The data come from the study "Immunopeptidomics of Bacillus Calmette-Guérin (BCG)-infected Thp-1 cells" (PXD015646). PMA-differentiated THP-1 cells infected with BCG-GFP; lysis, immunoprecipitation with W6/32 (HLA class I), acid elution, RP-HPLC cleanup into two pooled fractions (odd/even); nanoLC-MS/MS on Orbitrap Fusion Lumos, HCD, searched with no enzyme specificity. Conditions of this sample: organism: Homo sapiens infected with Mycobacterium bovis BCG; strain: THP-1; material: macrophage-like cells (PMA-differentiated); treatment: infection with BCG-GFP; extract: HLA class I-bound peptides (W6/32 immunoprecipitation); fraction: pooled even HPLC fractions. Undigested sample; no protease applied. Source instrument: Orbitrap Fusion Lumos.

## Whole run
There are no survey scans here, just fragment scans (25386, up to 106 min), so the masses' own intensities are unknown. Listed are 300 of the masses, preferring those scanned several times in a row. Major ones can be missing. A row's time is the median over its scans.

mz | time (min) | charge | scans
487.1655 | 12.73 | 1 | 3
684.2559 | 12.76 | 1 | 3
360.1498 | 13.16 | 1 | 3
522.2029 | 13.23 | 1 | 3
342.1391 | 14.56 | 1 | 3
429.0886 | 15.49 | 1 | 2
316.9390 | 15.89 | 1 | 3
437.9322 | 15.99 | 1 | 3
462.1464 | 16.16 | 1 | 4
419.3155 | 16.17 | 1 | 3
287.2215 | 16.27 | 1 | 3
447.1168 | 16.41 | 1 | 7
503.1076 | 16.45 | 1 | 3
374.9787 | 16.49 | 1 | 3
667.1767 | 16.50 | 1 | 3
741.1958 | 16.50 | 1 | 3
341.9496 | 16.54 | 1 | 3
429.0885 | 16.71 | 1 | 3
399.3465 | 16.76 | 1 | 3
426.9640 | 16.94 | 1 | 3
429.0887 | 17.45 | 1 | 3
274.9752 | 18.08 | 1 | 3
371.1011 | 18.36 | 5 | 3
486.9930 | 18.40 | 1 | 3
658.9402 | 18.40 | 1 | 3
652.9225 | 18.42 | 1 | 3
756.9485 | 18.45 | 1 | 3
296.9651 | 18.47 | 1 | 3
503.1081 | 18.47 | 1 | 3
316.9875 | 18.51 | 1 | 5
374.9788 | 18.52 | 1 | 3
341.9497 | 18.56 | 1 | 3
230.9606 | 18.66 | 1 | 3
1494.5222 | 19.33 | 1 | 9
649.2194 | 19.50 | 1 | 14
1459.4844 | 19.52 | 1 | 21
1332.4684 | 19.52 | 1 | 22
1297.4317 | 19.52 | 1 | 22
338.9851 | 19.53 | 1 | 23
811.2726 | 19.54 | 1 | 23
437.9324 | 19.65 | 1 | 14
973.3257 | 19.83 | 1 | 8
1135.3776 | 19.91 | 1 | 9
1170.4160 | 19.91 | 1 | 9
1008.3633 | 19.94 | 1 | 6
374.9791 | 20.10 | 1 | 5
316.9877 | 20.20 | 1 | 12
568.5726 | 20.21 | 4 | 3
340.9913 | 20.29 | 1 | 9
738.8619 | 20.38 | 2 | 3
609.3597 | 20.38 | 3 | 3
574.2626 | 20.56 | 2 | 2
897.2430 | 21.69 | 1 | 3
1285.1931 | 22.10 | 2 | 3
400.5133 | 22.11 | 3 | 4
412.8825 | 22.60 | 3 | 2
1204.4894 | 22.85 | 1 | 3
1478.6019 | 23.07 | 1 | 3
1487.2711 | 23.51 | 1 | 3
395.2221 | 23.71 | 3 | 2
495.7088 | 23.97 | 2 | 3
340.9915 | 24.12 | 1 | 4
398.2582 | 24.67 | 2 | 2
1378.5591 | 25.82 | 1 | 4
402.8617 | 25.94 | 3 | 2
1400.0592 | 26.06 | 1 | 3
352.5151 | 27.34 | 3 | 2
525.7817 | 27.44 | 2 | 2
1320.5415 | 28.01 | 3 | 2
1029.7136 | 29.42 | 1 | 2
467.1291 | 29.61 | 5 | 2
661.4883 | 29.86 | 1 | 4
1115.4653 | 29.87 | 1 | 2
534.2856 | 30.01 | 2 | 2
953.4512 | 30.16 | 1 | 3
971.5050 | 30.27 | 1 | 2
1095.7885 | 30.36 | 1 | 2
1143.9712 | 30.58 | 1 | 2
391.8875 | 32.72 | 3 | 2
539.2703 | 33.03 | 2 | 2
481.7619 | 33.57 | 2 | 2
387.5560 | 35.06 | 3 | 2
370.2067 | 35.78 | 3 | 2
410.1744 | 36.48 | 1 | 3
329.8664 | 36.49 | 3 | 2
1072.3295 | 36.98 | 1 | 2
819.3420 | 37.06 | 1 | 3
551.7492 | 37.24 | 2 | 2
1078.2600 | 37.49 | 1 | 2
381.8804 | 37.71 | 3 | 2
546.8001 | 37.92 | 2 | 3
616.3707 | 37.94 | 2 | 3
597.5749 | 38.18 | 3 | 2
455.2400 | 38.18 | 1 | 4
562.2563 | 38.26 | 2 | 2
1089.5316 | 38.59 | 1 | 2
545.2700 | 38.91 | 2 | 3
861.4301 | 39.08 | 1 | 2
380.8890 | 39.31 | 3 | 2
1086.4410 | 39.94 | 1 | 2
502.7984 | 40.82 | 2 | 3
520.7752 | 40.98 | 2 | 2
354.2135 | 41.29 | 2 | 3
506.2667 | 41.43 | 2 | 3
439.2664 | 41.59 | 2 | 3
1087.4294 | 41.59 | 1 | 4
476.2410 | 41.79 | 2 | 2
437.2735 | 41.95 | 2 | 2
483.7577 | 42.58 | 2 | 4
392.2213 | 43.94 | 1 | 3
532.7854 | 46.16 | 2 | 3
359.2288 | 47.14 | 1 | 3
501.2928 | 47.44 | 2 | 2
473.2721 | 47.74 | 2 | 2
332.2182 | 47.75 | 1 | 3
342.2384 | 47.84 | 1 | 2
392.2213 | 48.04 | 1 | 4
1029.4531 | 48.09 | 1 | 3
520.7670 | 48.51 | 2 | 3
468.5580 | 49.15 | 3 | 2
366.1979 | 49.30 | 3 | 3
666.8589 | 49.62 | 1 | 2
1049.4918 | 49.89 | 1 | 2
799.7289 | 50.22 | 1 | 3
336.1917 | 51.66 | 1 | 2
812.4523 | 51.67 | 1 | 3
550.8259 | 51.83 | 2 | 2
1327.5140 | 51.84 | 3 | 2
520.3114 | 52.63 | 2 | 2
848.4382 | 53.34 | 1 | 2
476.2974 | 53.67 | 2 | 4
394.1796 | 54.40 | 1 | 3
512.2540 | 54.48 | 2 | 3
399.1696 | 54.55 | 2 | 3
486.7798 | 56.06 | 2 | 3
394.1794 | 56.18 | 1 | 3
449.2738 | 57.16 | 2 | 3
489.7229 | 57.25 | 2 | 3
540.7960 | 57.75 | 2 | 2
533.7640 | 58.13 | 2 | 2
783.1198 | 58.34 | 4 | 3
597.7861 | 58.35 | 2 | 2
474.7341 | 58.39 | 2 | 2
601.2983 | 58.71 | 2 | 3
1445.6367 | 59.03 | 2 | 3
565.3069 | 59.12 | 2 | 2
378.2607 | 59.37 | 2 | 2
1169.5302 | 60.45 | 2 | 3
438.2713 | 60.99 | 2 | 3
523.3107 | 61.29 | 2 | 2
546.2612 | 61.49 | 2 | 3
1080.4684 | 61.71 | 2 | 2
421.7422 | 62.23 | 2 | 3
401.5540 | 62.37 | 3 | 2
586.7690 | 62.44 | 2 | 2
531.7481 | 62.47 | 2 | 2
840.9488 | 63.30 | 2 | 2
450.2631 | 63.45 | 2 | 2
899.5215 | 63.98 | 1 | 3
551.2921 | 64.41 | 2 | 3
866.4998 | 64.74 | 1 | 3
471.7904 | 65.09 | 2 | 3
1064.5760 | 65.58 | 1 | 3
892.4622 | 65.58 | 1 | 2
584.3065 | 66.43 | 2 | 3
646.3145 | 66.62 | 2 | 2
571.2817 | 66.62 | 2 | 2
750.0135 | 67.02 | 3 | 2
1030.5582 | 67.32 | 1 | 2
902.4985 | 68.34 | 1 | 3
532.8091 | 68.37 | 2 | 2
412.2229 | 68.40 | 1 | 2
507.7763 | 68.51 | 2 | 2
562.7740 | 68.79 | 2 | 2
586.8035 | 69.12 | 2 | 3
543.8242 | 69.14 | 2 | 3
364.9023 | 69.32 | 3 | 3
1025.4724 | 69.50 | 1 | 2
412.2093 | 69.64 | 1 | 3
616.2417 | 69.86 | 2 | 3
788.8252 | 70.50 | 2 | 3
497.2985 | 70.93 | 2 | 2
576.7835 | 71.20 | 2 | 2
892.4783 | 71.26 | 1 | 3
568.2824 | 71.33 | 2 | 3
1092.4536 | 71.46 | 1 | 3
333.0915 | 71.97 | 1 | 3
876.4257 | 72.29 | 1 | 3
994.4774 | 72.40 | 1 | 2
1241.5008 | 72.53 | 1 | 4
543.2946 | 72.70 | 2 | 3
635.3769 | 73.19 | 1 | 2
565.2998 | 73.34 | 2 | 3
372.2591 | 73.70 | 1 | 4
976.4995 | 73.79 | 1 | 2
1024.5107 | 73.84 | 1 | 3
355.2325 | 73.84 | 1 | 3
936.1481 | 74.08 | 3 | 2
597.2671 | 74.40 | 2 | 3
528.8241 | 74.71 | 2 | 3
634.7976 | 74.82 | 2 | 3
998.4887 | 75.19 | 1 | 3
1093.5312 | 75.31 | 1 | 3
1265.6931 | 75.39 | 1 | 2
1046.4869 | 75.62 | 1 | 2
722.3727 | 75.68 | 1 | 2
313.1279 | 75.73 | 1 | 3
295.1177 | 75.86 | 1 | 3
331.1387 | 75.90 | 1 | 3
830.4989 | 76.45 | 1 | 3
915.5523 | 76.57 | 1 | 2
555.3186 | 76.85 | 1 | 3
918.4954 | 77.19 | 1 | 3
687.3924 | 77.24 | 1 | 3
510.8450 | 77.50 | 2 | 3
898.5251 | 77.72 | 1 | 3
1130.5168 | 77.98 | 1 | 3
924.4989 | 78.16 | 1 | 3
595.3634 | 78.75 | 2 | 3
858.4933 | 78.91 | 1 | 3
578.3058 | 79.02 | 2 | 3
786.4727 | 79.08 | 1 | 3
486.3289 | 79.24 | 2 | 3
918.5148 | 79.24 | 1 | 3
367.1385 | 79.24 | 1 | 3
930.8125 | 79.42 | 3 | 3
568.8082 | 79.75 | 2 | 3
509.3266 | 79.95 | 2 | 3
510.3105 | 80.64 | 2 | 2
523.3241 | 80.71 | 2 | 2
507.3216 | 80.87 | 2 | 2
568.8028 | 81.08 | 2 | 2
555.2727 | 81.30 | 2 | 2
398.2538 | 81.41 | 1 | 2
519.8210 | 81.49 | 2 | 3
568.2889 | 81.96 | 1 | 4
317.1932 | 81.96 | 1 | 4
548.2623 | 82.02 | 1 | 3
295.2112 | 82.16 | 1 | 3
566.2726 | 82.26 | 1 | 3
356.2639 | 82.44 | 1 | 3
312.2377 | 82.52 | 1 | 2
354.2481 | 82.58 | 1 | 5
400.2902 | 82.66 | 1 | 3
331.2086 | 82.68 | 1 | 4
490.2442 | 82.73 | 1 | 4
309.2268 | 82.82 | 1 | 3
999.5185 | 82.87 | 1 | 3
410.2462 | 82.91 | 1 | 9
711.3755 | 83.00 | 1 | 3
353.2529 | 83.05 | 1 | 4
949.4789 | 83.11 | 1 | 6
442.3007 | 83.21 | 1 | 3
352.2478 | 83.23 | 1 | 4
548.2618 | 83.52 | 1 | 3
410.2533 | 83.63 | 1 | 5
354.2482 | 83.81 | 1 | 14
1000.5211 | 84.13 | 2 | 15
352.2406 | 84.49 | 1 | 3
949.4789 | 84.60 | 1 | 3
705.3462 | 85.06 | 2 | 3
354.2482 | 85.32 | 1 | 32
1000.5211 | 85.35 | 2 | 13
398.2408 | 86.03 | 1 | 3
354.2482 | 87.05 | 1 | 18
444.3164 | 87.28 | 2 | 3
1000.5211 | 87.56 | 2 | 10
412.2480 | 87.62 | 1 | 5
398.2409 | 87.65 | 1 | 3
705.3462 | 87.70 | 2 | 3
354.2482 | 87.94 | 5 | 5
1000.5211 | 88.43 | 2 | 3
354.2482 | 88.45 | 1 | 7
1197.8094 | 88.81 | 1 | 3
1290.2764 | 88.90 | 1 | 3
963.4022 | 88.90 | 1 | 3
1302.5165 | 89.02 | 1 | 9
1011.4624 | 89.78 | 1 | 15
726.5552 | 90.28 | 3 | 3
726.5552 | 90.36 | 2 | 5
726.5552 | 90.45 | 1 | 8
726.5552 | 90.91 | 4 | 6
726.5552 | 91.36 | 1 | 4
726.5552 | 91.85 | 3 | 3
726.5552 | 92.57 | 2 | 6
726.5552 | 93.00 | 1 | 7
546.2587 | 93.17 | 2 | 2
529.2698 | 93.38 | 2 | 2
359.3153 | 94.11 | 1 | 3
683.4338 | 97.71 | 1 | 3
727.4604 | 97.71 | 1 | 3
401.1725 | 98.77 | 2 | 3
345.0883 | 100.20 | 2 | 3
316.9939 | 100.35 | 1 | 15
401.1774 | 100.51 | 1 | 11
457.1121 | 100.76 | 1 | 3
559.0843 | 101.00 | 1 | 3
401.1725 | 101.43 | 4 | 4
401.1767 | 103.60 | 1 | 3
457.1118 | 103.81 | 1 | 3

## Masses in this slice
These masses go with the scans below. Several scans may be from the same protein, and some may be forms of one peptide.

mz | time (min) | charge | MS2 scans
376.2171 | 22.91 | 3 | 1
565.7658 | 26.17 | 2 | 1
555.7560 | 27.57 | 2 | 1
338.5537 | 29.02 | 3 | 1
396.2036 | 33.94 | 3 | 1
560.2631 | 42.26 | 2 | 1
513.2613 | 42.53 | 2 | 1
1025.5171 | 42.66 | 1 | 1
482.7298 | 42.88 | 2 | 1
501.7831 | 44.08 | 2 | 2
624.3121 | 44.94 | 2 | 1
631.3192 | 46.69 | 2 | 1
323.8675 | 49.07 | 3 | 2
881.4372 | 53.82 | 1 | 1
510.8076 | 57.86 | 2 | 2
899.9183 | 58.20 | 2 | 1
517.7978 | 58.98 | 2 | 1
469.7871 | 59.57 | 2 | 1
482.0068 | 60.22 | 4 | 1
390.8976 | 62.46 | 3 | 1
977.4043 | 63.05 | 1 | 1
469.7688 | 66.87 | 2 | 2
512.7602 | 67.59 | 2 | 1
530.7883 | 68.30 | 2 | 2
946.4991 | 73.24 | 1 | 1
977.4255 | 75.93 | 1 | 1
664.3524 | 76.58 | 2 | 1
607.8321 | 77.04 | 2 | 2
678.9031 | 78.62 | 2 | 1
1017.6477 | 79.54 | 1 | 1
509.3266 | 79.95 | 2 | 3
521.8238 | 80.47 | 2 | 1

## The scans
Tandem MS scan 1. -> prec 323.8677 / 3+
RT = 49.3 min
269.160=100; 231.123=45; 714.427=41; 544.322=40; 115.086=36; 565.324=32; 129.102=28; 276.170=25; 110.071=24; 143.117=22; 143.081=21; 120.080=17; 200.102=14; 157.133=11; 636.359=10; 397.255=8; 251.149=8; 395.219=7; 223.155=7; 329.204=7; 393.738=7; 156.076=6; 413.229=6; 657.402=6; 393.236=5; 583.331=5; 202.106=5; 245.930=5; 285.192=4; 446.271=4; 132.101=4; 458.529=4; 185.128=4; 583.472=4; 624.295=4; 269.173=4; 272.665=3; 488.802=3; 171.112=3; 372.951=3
Putative IDs:
* IAAGIFKHL | 98%
Assignments:
ion	m/z
y1	132.101
y2	269.160
y3	397.255
y4	544.322
y4(2+)	272.665
y5	657.402
y5(2+)	329.204
y6	714.427
y7(2+)	393.236
b2	185.128
y2-H2O	251.149
a2	157.133
int. AA-CO	115.086
int. AA	143.081
int. GI-CO	143.117
int. GI	171.112
int. AAG	200.102
int. FK	276.170
int. FKH	413.229
int. GIFK	446.271
imm(H)	110.071
imm(F)	120.080

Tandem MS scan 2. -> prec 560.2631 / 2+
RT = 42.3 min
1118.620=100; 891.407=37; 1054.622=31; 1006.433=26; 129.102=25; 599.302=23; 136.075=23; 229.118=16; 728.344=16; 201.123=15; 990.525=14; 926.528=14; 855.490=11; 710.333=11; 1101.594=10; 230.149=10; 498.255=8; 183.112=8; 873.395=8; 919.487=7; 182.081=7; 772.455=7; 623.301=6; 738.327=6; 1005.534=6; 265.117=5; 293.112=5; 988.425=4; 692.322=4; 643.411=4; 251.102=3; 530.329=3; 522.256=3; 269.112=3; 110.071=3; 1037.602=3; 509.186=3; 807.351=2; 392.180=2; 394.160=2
Putative IDs:
* LDYETKTSY | 99%
Assignments:
ion	m/z
y1	182.081
y2	269.112
y4	498.255
y5	599.302
y6	728.344
y7	891.407
y8	1006.433
b2	229.118
b3	392.180
y2-H2O	251.102
y6-H2O	710.333
y7-H2O	873.395
y8-H2O	988.425
a2	201.123
int. TK	230.149
int. YE-CO	265.117
int. YE	293.112
int. YET	394.160
int. DYET	509.186
int. YETK	522.256
imm(Y)	136.075

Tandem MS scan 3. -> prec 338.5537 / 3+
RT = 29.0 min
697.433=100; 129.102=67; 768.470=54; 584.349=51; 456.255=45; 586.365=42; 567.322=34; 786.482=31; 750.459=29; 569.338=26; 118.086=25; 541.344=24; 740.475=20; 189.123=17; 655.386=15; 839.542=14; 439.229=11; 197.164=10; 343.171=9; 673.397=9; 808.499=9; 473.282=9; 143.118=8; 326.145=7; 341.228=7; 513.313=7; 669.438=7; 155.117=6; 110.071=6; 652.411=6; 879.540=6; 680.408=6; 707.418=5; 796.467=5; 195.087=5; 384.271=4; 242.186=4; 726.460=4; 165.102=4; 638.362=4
Putative IDs:
* KLARDLKAV | 99%
Assignments:
ion	m/z
y1	118.086
y2	189.123
b2	242.186
b5	584.349
b6	697.433
b5-NH3	567.322
b6-NH3	680.408
b7-NH3	808.499
b8-NH3	879.540
a6	669.438
int. LAR	341.228
int. ARD	343.171
int. LARD	456.255
int. RDLK	513.313

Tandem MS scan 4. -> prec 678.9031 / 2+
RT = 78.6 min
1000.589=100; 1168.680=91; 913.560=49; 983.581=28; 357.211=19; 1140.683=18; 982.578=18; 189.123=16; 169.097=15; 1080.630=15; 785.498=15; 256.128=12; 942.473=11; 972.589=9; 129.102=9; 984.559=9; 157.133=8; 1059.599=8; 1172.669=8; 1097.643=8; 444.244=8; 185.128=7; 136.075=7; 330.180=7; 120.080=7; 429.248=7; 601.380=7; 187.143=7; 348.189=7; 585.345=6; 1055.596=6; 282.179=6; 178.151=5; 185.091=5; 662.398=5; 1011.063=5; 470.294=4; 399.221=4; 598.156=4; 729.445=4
Putative IDs:
* LALFRALQSPALG | 99%
Assignments:
ion	m/z
y2	189.123
y4	357.211
y5	444.244
y10	1059.599
y11	1172.669
b2	185.128
b5	601.380
b7	785.498
b8	913.560
b9	1000.589
b10	1097.643
b11	1168.680
b9-H2O	982.578
a2	157.133
a9	972.589
a11	1140.683
int. PA	169.097
int. SP	185.091
int. SPA	256.128
int. PAL	282.179
imm(F)	120.080

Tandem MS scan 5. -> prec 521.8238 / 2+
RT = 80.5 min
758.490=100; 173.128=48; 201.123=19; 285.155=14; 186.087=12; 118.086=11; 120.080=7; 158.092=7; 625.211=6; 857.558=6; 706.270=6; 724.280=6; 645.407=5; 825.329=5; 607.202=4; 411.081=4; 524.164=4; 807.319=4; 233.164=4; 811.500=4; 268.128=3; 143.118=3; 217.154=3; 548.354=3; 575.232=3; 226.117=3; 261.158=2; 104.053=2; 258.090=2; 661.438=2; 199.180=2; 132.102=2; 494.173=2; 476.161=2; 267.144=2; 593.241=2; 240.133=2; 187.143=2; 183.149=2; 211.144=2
Putative IDs:
* NAVPLFLRL | 99%
Assignments:
ion	m/z
y1	132.102
y4	548.354
y5	661.438
y6	758.490
y7	857.558
b2	186.087
b3	285.155
b3-H2O	267.144
b3-NH3	268.128
a2	158.092
int. PL-CO	183.149
int. PL	211.144
int. LF-CO	233.164
int. LF	261.158
imm(F)	120.080

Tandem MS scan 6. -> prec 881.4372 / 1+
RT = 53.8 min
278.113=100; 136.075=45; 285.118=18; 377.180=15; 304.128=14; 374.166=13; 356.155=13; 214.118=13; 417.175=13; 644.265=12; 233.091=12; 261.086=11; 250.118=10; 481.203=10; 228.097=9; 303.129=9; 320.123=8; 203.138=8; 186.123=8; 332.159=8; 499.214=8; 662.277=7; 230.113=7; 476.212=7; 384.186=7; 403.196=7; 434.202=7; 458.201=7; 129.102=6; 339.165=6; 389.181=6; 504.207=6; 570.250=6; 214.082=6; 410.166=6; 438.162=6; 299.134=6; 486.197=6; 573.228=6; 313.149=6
Putative IDs:
* YNVGSSAAL | 98%
Assignments:
ion	m/z
y2	203.138
b2	278.113
b3	377.180
b4	434.202
b4-NH3	417.175
b5-NH3	504.207
b7-NH3	662.277
a2	250.118
int. NV-CO	186.123
int. NV	214.118
int. SAA	230.113
int. GSSA	303.129
imm(Y)	136.075

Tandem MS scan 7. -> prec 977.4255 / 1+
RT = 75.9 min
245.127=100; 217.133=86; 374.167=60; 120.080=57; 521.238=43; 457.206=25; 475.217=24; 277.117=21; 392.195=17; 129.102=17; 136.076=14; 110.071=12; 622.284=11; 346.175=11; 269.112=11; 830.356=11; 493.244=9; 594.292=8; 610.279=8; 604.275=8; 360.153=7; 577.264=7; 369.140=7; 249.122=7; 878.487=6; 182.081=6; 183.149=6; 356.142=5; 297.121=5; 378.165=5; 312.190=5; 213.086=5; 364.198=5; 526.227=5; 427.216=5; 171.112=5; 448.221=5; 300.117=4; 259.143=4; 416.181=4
Putative IDs:
* FPFETSSY | 99%
Assignments:
ion	m/z
y1	182.081
y2	269.112
y3	356.142
y7	830.356
b2	245.127
b3	392.195
b4	521.238
b5	622.284
b5-H2O	604.275
a2	217.133
a3	364.198
a4	493.244
a5	594.292
int. FE-CO	249.122
int. FE	277.117
int. FET-H2O	360.153
int. PFE	374.167
int. FET	378.165
int. PFET	475.217
imm(F)	120.080
imm(Y)	136.076

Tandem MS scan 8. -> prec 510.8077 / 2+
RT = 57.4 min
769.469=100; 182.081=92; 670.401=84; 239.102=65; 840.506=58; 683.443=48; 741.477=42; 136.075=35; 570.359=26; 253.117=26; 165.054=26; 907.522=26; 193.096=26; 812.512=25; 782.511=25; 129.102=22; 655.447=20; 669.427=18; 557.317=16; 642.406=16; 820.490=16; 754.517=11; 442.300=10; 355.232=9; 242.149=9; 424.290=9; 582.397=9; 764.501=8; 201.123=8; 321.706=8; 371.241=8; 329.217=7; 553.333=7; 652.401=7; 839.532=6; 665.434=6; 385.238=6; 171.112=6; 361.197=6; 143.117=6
Putative IDs:
* LSKIQLVGY | 99%
Assignments:
ion	m/z
y1	182.081
y2	239.102
y7	820.490
y8	907.522
b2	201.123
b3	329.217
b4	442.300
b5	570.359
b6	683.443
b7	782.511
b8	839.532
b4-H2O	424.290
b5-NH3	553.333
b6-H2O	665.434
b7-H2O	764.501
a6	655.447
a7	754.517
int. IQ	242.149
int. IQL	355.232
imm(Y)	136.075

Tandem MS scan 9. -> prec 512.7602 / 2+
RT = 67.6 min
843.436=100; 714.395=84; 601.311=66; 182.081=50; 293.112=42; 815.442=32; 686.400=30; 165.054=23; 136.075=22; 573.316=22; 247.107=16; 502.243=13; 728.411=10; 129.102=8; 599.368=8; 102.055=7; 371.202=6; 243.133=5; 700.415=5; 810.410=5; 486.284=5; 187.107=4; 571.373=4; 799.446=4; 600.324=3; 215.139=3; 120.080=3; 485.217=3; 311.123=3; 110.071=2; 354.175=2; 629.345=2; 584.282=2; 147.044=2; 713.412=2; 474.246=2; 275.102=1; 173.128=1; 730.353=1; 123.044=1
Putative IDs:
* DVRMVIEY | 99%
Assignments:
ion	m/z
y1	182.081
y2	311.123
y6	810.410
b3	371.202
b4	502.243
b5	601.311
b6	714.395
b7	843.436
y2-H2O	293.112
b3-NH3	354.175
b4-NH3	485.217
b5-NH3	584.282
a2	187.107
a4	474.246
a5	573.316
a6	686.400
a7	815.442
int. IE-CO	215.139
int. IE	243.133
int. VRMV	486.284
imm(E)	102.055
imm(Y)	136.075

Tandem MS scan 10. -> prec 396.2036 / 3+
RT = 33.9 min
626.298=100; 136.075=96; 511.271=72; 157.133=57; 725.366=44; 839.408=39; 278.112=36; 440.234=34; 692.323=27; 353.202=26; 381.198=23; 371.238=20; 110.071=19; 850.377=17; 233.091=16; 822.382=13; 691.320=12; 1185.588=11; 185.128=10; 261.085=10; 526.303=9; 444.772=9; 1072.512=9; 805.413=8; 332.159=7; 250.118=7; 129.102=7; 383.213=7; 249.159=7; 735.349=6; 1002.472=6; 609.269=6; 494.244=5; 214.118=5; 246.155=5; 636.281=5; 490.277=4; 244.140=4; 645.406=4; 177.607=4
Putative IDs:
* ALYNVDAGHRA | 99%
Assignments:
ion	m/z
y2	246.155
y3	383.213
y4	440.234
y5	511.271
y6	626.298
y7	725.366
y8	839.408
y9	1002.472
b2	185.128
y5-NH3	494.244
y6-NH3	609.269
y8-NH3	822.382
a2	157.133
int. NV	214.118
int. YN-CO	250.118
int. YN	278.112
imm(H)	110.071
imm(Y)	136.075

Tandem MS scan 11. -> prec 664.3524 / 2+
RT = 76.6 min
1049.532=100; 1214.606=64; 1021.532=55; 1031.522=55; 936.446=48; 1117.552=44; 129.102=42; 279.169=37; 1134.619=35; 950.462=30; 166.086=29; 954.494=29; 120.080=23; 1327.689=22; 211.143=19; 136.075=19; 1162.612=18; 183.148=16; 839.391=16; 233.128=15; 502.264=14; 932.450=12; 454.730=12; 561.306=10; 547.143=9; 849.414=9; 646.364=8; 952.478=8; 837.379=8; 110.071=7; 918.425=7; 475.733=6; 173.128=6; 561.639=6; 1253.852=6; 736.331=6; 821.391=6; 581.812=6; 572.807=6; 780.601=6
Putative IDs:
* LPYSEKMTVLF | 99%
Assignments:
ion	m/z
y1	166.086
y2	279.169
y8	954.494
y9	1117.552
y10	1214.606
b2	211.143
b7	849.414
b8	950.462
b8(2+)	475.733
b9	1049.532
b10	1162.612
b10(2+)	581.812
b8-H2O	932.450
b9-H2O	1031.522
b10-H2O(2+)	572.807
a2	183.148
a9	1021.532
a10	1134.619
precursor	1327.689
int. PYSEKM	736.331
imm(F)	120.080
imm(Y)	136.075

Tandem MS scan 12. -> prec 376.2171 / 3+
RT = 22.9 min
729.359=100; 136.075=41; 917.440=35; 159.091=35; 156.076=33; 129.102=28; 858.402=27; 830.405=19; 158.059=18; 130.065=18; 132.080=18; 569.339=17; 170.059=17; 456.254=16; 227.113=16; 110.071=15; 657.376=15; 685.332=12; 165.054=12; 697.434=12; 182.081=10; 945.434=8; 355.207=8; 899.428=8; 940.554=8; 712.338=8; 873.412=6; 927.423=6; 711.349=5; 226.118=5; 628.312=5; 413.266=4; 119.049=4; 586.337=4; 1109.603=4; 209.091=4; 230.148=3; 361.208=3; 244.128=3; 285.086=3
Putative IDs:
* WDKKLTKAH | 99%
Assignments:
ion	m/z
y1	156.076
y2	227.113
y3	355.207
y4	456.254
y5	569.339
y6	697.434
y7(2+)	413.266
y8	940.554
imm(H)	110.071
imm(W)	159.091

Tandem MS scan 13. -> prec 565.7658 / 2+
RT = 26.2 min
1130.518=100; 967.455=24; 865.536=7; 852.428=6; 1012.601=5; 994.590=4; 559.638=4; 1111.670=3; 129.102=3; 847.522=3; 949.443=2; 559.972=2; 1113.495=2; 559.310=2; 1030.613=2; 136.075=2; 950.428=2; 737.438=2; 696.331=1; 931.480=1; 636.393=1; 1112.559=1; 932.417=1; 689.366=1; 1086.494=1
Putative IDs:
* YDREQTRY | 99%
Assignments:
ion	m/z
y5	696.331
y6	852.428
y7	967.455
b7	949.443
y7-NH3	950.428
b7-NH3	932.417
precursor	1130.518
imm(Y)	136.075

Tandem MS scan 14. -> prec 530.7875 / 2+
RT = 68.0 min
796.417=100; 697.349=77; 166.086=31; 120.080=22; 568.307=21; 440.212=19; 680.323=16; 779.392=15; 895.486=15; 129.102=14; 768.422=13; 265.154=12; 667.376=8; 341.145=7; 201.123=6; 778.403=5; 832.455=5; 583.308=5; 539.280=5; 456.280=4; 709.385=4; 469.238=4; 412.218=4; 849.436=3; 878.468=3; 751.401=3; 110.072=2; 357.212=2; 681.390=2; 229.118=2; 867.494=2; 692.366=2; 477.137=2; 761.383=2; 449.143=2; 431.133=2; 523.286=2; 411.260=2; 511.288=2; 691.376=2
Putative IDs:
* DLKPENVVF | 99%
Assignments:
ion	m/z
y1	166.086
y2	265.154
y7	832.455
b2	229.118
b3	357.212
b5	583.308
b6	697.349
b7	796.417
b8	895.486
b6-NH3	680.323
b7-H2O	778.403
b7-NH3	779.392
a2	201.123
a7	768.422
a8	867.494
int. PEN	341.145
int. PENV	440.212
int. KPEN	469.238
int. PENVV	539.280
imm(F)	120.080

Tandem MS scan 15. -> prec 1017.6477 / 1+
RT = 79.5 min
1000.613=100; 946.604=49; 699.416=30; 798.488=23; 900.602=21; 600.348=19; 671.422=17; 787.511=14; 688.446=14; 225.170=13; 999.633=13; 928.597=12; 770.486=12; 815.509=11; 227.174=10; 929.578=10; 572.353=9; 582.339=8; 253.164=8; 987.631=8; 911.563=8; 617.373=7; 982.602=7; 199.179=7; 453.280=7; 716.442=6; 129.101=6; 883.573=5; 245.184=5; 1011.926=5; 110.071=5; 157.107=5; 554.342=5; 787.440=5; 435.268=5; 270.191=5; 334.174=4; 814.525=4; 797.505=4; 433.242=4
Putative IDs:
* RLLSFVVLA | 99%
Assignments:
ion	m/z
b2	270.191
b5	617.373
b6	716.442
b7	815.509
b8	928.597
b4-NH3	453.280
b5-NH3	600.348
b6-NH3	699.416
b7-H2O	797.505
b7-NH3	798.488
b8-NH3	911.563
a6	688.446
a7	787.511
a8	900.602
precursor-H2O	999.633
precursor-NH3	1000.613
int. LL-CO	199.179
int. LL	227.174
int. SFV	334.174
int. SFVV	433.242

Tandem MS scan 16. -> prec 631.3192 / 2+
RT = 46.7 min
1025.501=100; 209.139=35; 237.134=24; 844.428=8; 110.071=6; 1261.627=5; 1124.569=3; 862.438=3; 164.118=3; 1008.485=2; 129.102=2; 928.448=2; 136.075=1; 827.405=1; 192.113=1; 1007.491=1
Putative IDs:
* HVPTFRVQDY | 90%
Assignments:
ion	m/z
y6	827.405
y7	928.448
y8	1025.501
y9	1124.569
b2	237.134
y8-H2O	1007.491
a2	209.139
precursor	1261.627
imm(H)	110.071
imm(Y)	136.075

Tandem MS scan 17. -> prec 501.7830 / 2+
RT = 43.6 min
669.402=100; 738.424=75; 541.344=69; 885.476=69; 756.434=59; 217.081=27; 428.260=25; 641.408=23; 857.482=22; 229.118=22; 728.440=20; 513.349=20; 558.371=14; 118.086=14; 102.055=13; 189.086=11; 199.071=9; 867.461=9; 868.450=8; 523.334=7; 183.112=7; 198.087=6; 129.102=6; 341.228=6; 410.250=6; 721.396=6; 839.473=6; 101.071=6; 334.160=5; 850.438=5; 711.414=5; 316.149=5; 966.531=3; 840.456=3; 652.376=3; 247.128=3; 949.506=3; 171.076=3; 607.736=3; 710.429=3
Putative IDs:
* VTARLGASEV | 75%
* ISARQLSEV | 20%
Assignments, assuming the first:
ion	m/z
y1	118.086
y2	247.128
y3	334.160
b4	428.260
b5	541.344
b7	669.402
b8	756.434
b9	885.476
y2-H2O	229.118
y3-H2O	316.149
b2-H2O	183.112
b4-H2O	410.250
b5-H2O	523.334
b7-NH3	652.376
b8-H2O	738.424
b9-H2O	867.461
b9-NH3	868.450
a5	513.349
a7	641.408
a8	728.440
a9	857.482
int. SE-CO	189.086
int. SE-H2O	199.071
int. SE	217.081
int. ARL	341.228
imm(E)	102.055

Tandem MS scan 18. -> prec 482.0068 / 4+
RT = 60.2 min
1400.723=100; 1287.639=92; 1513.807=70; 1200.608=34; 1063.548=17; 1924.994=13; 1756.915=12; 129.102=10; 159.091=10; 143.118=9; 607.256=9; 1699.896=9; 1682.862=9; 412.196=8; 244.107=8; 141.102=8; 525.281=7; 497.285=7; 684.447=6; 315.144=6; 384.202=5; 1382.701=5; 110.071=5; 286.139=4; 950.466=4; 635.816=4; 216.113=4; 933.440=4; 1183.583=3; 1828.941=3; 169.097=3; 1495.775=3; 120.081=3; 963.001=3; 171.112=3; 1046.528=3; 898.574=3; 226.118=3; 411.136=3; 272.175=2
Putative IDs:
* PAGWILSHLETYRRPE | 99%
Assignments:
ion	m/z
y7	950.466
y8	1063.548
y9	1200.608
y10	1287.639
y11	1400.723
y12	1513.807
y13	1699.896
y14	1756.915
b2	169.097
b3	226.118
b4	412.196
b5	525.281
y7-NH3	933.440
y8-NH3	1046.528
y9-NH3	1183.583
y10-NH3(2+)	635.816
y11-H2O	1382.701
y13-NH3	1682.862
a2	141.102
a4	384.202
a5	497.285
precursor(2+)	963.001
precursor	1924.994
int. GW-CO	216.113
int. GW	244.107
int. AGW	315.144
imm(H)	110.071
imm(W)	159.091

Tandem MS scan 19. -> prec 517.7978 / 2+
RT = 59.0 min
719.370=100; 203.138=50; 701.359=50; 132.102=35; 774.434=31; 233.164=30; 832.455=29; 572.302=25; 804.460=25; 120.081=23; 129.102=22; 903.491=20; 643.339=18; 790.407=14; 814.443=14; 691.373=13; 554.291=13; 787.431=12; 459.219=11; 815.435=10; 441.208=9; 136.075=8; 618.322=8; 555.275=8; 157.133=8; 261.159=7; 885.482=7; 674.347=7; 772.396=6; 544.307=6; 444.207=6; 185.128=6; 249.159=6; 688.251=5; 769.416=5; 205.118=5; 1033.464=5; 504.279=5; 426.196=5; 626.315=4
Putative IDs:
* FIKDNTLAL | 99%
Assignments:
ion	m/z
y1	132.102
y2	203.138
y7	774.434
b2	261.159
b4	504.279
b5	618.322
b6	719.370
b7	832.455
b8	903.491
y2-H2O	185.128
b6-H2O	701.359
b7-H2O	814.443
b7-NH3	815.435
b8-H2O	885.482
a2	233.164
a6	691.373
a7	804.460
int. DNTL	444.207
int. KDNT	459.219
imm(F)	120.081

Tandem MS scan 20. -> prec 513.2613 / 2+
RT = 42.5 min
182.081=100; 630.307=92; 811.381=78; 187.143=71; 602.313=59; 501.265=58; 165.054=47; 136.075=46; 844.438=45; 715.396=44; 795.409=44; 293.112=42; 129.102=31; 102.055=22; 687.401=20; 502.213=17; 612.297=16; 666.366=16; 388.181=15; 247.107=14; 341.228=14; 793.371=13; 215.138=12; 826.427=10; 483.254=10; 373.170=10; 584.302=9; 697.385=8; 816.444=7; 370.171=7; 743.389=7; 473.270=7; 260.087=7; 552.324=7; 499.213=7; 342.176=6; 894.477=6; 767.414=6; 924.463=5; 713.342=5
Putative IDs:
* TIKSGDLEY | 99%
Assignments:
ion	m/z
y1	182.081
y7	811.381
y8	924.463
b2	215.138
b6	602.313
b7	715.396
b8	844.438
y2-H2O	293.112
y7-H2O	793.371
b6-H2O	584.302
b7-H2O	697.385
b8-H2O	826.427
a2	187.143
a7	687.401
a8	816.444
int. SGD	260.087
int. SGDL	373.170
int. KSGD	388.181
imm(E)	102.055
imm(Y)	136.075

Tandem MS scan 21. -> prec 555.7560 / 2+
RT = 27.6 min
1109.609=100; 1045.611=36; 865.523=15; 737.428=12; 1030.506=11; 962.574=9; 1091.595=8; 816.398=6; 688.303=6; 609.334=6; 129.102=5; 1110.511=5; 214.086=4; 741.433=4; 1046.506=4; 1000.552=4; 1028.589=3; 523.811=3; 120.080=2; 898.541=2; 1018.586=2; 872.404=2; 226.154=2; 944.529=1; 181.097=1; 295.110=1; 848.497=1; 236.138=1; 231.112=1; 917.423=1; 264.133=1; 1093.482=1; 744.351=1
Putative IDs:
* FM[Oxidation]KPSHQGY | 90%
Assignments:
ion	m/z
y6	688.303
y7	816.398
b2	295.110
b6	744.351
b7	872.404
b2-CH4SO	231.112
imm(F)	120.080

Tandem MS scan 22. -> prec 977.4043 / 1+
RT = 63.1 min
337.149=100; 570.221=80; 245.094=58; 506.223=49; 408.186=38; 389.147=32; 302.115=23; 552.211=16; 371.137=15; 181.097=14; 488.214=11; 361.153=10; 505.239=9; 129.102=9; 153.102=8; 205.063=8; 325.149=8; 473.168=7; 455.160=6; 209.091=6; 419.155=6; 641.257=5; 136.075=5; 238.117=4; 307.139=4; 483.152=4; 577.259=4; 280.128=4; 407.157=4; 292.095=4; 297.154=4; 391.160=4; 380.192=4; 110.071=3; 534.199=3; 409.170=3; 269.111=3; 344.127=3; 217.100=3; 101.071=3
Putative IDs:
* [Gln->pyro-Glu]-QPQAPM[Oxidation]GSY | 99%
Assignments:
ion	m/z
y2	269.111
y4	473.168
y5	570.221
y6	641.257
b2	209.091
b3	337.149
b4	408.186
b5	505.239
y4-CH4SO	409.170
y4-H2O	455.160
y5-CH4SO	506.223
y5-H2O	552.211
y6-CH4SO	577.259
b4-NH3	391.160
b5-NH3	488.214
a2	181.097
a4	380.192
int. M[Oxidation]G	205.063
int. PM[Oxidation]-CO	217.100
int. PM[Oxidation]	245.094
int. M[Oxidation]GS	292.095
int. PQA	297.154
int. PM[Oxidation]G	302.115
int. PM[Oxidation]GS	389.147
imm(Q)	101.071
imm(Y)	136.075

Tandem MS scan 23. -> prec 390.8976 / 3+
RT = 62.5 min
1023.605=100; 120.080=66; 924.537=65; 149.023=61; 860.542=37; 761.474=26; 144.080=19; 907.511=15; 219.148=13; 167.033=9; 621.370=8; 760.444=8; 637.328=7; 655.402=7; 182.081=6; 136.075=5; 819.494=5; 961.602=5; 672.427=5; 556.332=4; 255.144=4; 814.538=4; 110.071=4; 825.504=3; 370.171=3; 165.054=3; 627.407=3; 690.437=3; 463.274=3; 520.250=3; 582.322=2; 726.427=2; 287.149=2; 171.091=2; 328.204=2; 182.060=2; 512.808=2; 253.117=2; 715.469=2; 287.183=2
Putative IDs:
* FVFRIRVAY | 99%
Assignments:
ion	m/z
y1	182.081
y2	253.117
y5	621.370
y7	924.537
y8	1023.605
b6	819.494
y6-NH3	760.444
y7-NH3	907.511
a2	219.148
imm(F)	120.080
imm(Y)	136.075

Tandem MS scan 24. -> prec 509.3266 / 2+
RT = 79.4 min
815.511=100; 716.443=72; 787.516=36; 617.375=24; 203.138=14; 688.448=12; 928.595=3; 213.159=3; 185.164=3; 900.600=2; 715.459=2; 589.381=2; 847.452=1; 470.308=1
The same neutral mass as scan 15, in a different charge state and at about the same time. The peaks in common include scan 15's b5, b6, b7 and b8.
Putative IDs:
* RLLSFVVLA | 99%
Assignments:
ion	m/z
y2	203.138
b4	470.308
b5	617.375
b6	716.443
b7	815.511
b8	928.595
a5	589.381
a6	688.448
a7	787.516
a8	900.600
int. VL-CO	185.164
int. VL	213.159

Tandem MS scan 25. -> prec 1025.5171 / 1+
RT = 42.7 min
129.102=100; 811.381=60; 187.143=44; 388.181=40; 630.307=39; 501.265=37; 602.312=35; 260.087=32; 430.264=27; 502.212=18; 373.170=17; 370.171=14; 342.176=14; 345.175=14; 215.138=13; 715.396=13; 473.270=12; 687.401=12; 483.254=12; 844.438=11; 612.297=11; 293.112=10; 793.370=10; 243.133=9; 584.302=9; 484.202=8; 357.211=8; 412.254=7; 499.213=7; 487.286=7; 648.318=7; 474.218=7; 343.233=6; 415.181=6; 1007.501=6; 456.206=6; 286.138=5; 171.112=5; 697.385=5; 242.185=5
The same neutral mass as scan 20, at another charge and at about the same time. Recurring here: that scan's b2, b6, b7, b8 and y7.
Putative IDs:
* TIKSGDLEY | 99%
Assignments:
ion	m/z
y7	811.381
b2	215.138
b3	343.233
b4	430.264
b5	487.286
b6	602.312
b7	715.396
b8	844.438
y2-H2O	293.112
y7-H2O	793.370
b4-H2O	412.254
b6-H2O	584.302
b7-H2O	697.385
a2	187.143
a7	687.401
precursor-H2O	1007.501
int. SGD	260.087
int. GDL	286.138
int. SGDL	373.170
int. KSGD	388.181
int. GDLE	415.181

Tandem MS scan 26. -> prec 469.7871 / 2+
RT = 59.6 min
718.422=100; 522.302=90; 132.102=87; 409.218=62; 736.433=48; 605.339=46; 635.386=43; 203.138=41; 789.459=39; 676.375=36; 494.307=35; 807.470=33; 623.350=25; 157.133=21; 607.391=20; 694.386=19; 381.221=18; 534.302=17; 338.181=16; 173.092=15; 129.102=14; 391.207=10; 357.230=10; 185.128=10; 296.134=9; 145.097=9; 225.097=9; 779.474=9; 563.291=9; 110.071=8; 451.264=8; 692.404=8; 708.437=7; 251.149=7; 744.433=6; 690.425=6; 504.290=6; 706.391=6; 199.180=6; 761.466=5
Putative IDs:
* ALSHILTAL | 80%
* LASHILTAL | 10%
Assignments, assuming the first:
ion	m/z
y1	132.102
y2	203.138
b2	185.128
b4	409.218
b5	522.302
b6	635.386
b7	736.433
b8	807.470
b4-H2O	391.207
b5-H2O	504.290
b7-H2O	718.422
b8-H2O	789.459
a2	157.133
a4	381.221
a5	494.307
a6	607.391
a7	708.437
a8	779.474
int. TA-CO	145.097
int. TA	173.092
int. SH	225.097
int. HI	251.149
int. LSH	338.181
int. LSHI	451.264
imm(H)	110.071

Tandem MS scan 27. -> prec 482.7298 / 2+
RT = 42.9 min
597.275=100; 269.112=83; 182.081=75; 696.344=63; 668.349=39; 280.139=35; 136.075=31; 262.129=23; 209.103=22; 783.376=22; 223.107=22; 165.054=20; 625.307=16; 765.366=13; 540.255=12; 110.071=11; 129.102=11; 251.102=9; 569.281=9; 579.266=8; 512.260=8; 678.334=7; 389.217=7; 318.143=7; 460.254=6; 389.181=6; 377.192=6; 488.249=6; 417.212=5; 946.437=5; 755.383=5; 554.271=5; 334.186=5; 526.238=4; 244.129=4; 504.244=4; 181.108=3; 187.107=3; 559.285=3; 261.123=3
Putative IDs:
* HAAPYGVSY | 99%
Assignments:
ion	m/z
y1	182.081
y2	269.112
b2	209.103
b3	280.139
b4	377.192
b5	540.255
b6	597.275
b7	696.344
b8	783.376
y2-H2O	251.102
b3-H2O	262.129
b6-H2O	579.266
b7-H2O	678.334
b8-H2O	765.366
a2	181.108
a5	512.260
a6	569.281
a7	668.349
a8	755.383
int. VS	187.107
int. GVS	244.129
int. PY	261.123
int. PYG	318.143
int. APYG	389.181
int. PYGV	417.212
int. PYGVS	504.244
imm(H)	110.071
imm(Y)	136.075

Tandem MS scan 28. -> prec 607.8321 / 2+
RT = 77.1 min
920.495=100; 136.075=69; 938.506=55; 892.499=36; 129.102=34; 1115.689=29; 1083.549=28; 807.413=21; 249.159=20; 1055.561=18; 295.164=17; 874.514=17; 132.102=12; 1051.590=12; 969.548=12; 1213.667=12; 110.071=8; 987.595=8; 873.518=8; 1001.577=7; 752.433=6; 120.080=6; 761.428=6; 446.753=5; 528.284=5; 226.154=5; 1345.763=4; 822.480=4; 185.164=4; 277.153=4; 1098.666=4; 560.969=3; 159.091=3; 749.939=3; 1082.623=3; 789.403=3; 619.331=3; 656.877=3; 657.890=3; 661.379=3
Putative IDs:
* YLWRTSLYL | 99%
Assignments:
ion	m/z
y1	132.102
y2	295.164
y6	752.433
y7	938.506
y8	1051.590
b2	277.153
b4	619.331
b6	807.413
b7	920.495
b8	1083.549
b6-H2O	789.403
a2	249.159
a7	892.499
a8	1055.561
imm(Y)	136.075
imm(W)	159.091

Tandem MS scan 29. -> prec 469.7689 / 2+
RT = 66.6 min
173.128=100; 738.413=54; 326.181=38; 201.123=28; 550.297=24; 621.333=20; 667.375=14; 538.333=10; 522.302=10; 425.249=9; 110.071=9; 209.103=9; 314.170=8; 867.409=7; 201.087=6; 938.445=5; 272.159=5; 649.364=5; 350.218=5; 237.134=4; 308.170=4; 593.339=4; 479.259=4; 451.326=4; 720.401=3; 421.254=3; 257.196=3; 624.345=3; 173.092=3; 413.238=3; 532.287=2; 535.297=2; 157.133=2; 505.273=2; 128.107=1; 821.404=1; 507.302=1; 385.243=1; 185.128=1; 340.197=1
Putative IDs:
* SLAELVHAV | 99%
Assignments:
ion	m/z
y3	326.181
y4	425.249
y5	538.333
y6	667.375
y7	738.413
b2	201.123
b3	272.159
y3-H2O	308.170
y6-H2O	649.364
y7-H2O	720.401
a2	173.128
int. LA-CO	157.133
int. AE-CO	173.092
int. LA	185.128
int. AE	201.087
int. HA	209.103
int. VH	237.134
int. LAE	314.170
int. LVH	350.218
int. AELV	413.238
int. LVHA	421.254
int. ELVH	479.259
imm(H)	110.071

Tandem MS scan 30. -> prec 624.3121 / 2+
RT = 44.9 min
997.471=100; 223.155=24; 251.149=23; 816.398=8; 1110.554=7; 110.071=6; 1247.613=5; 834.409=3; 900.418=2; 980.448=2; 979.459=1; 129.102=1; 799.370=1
Putative IDs:
* HLPTFRAQDY | 90%
Assignments:
ion	m/z
y6	799.370
y7	900.418
y8	997.471
y9	1110.554
b2	251.149
y8-H2O	979.459
y8-NH3	980.448
a2	223.155
precursor	1247.613
imm(H)	110.071

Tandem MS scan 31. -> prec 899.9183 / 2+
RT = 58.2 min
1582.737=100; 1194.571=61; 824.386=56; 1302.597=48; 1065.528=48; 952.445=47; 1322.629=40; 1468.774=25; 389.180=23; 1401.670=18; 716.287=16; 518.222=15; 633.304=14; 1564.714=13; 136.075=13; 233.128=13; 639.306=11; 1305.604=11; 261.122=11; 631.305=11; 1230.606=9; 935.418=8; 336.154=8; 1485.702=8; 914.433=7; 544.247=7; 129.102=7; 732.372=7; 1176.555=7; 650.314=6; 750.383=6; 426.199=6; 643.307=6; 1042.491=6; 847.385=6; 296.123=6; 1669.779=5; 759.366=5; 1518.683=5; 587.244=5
Putative IDs:
* ESPYQELQGQRSDVY | 99%
Assignments:
ion	m/z
y5	639.306
y7	824.386
y8	952.445
y9	1065.528
y10	1194.571
y11	1322.629
y12	1485.702
y13	1582.737
y14	1669.779
b7	847.385
b13	1518.683
y8-NH3	935.418
y10-H2O	1176.555
y11-NH3	1305.604
b3-H2O	296.123
b5-H2O	587.244
b6-H2O	716.287
int. PY-CO	233.128
int. PY	261.122
int. PYQ	389.180
int. PYQE	518.222
int. PYQEL	631.305
int. PYQELQ	759.366
imm(Y)	136.075

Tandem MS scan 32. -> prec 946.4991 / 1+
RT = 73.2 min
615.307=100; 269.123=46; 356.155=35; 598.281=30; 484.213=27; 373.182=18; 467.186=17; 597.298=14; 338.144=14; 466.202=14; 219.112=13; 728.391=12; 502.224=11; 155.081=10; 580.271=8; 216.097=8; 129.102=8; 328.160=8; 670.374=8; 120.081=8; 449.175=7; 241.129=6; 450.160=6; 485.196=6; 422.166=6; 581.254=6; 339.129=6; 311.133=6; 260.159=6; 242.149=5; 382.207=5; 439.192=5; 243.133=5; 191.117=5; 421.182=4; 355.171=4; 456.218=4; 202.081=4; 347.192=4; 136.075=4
Putative IDs:
* FALPGNSQL | 99%
Assignments:
ion	m/z
y2	260.159
y3	347.192
y6	615.307
y7	728.391
b2	219.112
y2-H2O	242.149
y6-H2O	597.298
y6-NH3	598.281
a2	191.117
int. PGN	269.123
int. PGNS	356.155
int. LPGN	382.207
int. PGNSQ	484.213
imm(F)	120.081

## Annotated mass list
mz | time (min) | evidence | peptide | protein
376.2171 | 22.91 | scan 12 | WDKKLTKAH | RAD21
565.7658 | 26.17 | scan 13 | YDREQTRY | IQGAP1
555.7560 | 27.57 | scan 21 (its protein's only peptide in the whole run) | FM[Oxidation]KPSHQGY | AMD1 (rests on one peptide)
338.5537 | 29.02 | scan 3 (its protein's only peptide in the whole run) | KLARDLKAV | CDC42 (rests on one peptide)
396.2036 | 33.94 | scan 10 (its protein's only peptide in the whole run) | ALYNVDAGHRA | PHB1 (rests on one peptide)
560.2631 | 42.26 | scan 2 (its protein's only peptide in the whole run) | LDYETKTSY | CDH23 (rests on one peptide)
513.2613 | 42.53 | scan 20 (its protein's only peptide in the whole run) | TIKSGDLEY | C1GALT1C1 (rests on one peptide)
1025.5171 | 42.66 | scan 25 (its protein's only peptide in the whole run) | TIKSGDLEY | C1GALT1C1 (rests on one peptide)
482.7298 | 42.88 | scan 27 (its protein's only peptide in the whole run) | HAAPYGVSY | BAHCC1 (rests on one peptide)
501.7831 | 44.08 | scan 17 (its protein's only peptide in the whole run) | VTARLGASEV (uncertain) | Transcriptional regulator (A0A1A0VD97), if the peptide is right (rests on one peptide)
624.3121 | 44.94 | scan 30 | HLPTFRAQDY | SESN3
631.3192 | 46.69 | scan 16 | HVPTFRVQDY | SESN1
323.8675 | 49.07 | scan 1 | IAAGIFKHL | BROX
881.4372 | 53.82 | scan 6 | YNVGSSAAL | SSR2
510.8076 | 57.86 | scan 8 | LSKIQLVGY | INTS9
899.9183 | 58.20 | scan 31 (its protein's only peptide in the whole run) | ESPYQELQGQRSDVY | TYROBP (rests on one peptide)
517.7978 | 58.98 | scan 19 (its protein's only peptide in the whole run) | FIKDNTLAL | N4BP2 (rests on one peptide)
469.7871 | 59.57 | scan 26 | ALSHILTAL (uncertain) | -
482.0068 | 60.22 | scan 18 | PAGWILSHLETYRRPE | COX8A
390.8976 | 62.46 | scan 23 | FVFRIRVAY | NOL6
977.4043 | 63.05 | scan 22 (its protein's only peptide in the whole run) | [Gln->pyro-Glu]-QPQAPM[Oxidation]GSY | NCOA5 (rests on one peptide)
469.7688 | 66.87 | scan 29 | SLAELVHAV | SESN1
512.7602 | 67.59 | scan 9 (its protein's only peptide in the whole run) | DVRMVIEY | HEXB (rests on one peptide)
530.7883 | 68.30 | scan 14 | DLKPENVVF | SNRK
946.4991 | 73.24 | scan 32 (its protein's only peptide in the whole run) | FALPGNSQL | CYB5RL (rests on one peptide)
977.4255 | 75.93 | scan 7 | FPFETSSY | MYO6
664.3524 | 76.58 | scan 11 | LPYSEKMTVLF | SMC5
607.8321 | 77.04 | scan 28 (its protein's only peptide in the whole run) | YLWRTSLYL | SLC25A3 (rests on one peptide)
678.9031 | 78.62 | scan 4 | LALFRALQSPALG | IQGAP1
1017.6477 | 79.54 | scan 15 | RLLSFVVLA | SSR2
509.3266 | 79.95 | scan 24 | RLLSFVVLA | SSR2
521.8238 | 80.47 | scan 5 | NAVPLFLRL | KPNA4 (or a close relative)

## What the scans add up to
- Scans 4 and 13: 2 peptides of Ras GTPase-activating-like protein IQGAP1 (IQGAP1, P46940, Homo sapiens). These scans cover residues 96-103 and 322-334 of its 1657 residues.
- Scans 6, 15 and 24: 2 peptides of Translocon-associated protein subunit beta (SSR2, P43308, Homo sapiens). These scans cover residues 2-10 and 47-55 of its 183 residues.
- Scans 16 and 29: 2 peptides of Sestrin-1 (SESN1, Q9Y6P5, Homo sapiens). These scans cover residues 195-203 and 345-354 of its 492 residues.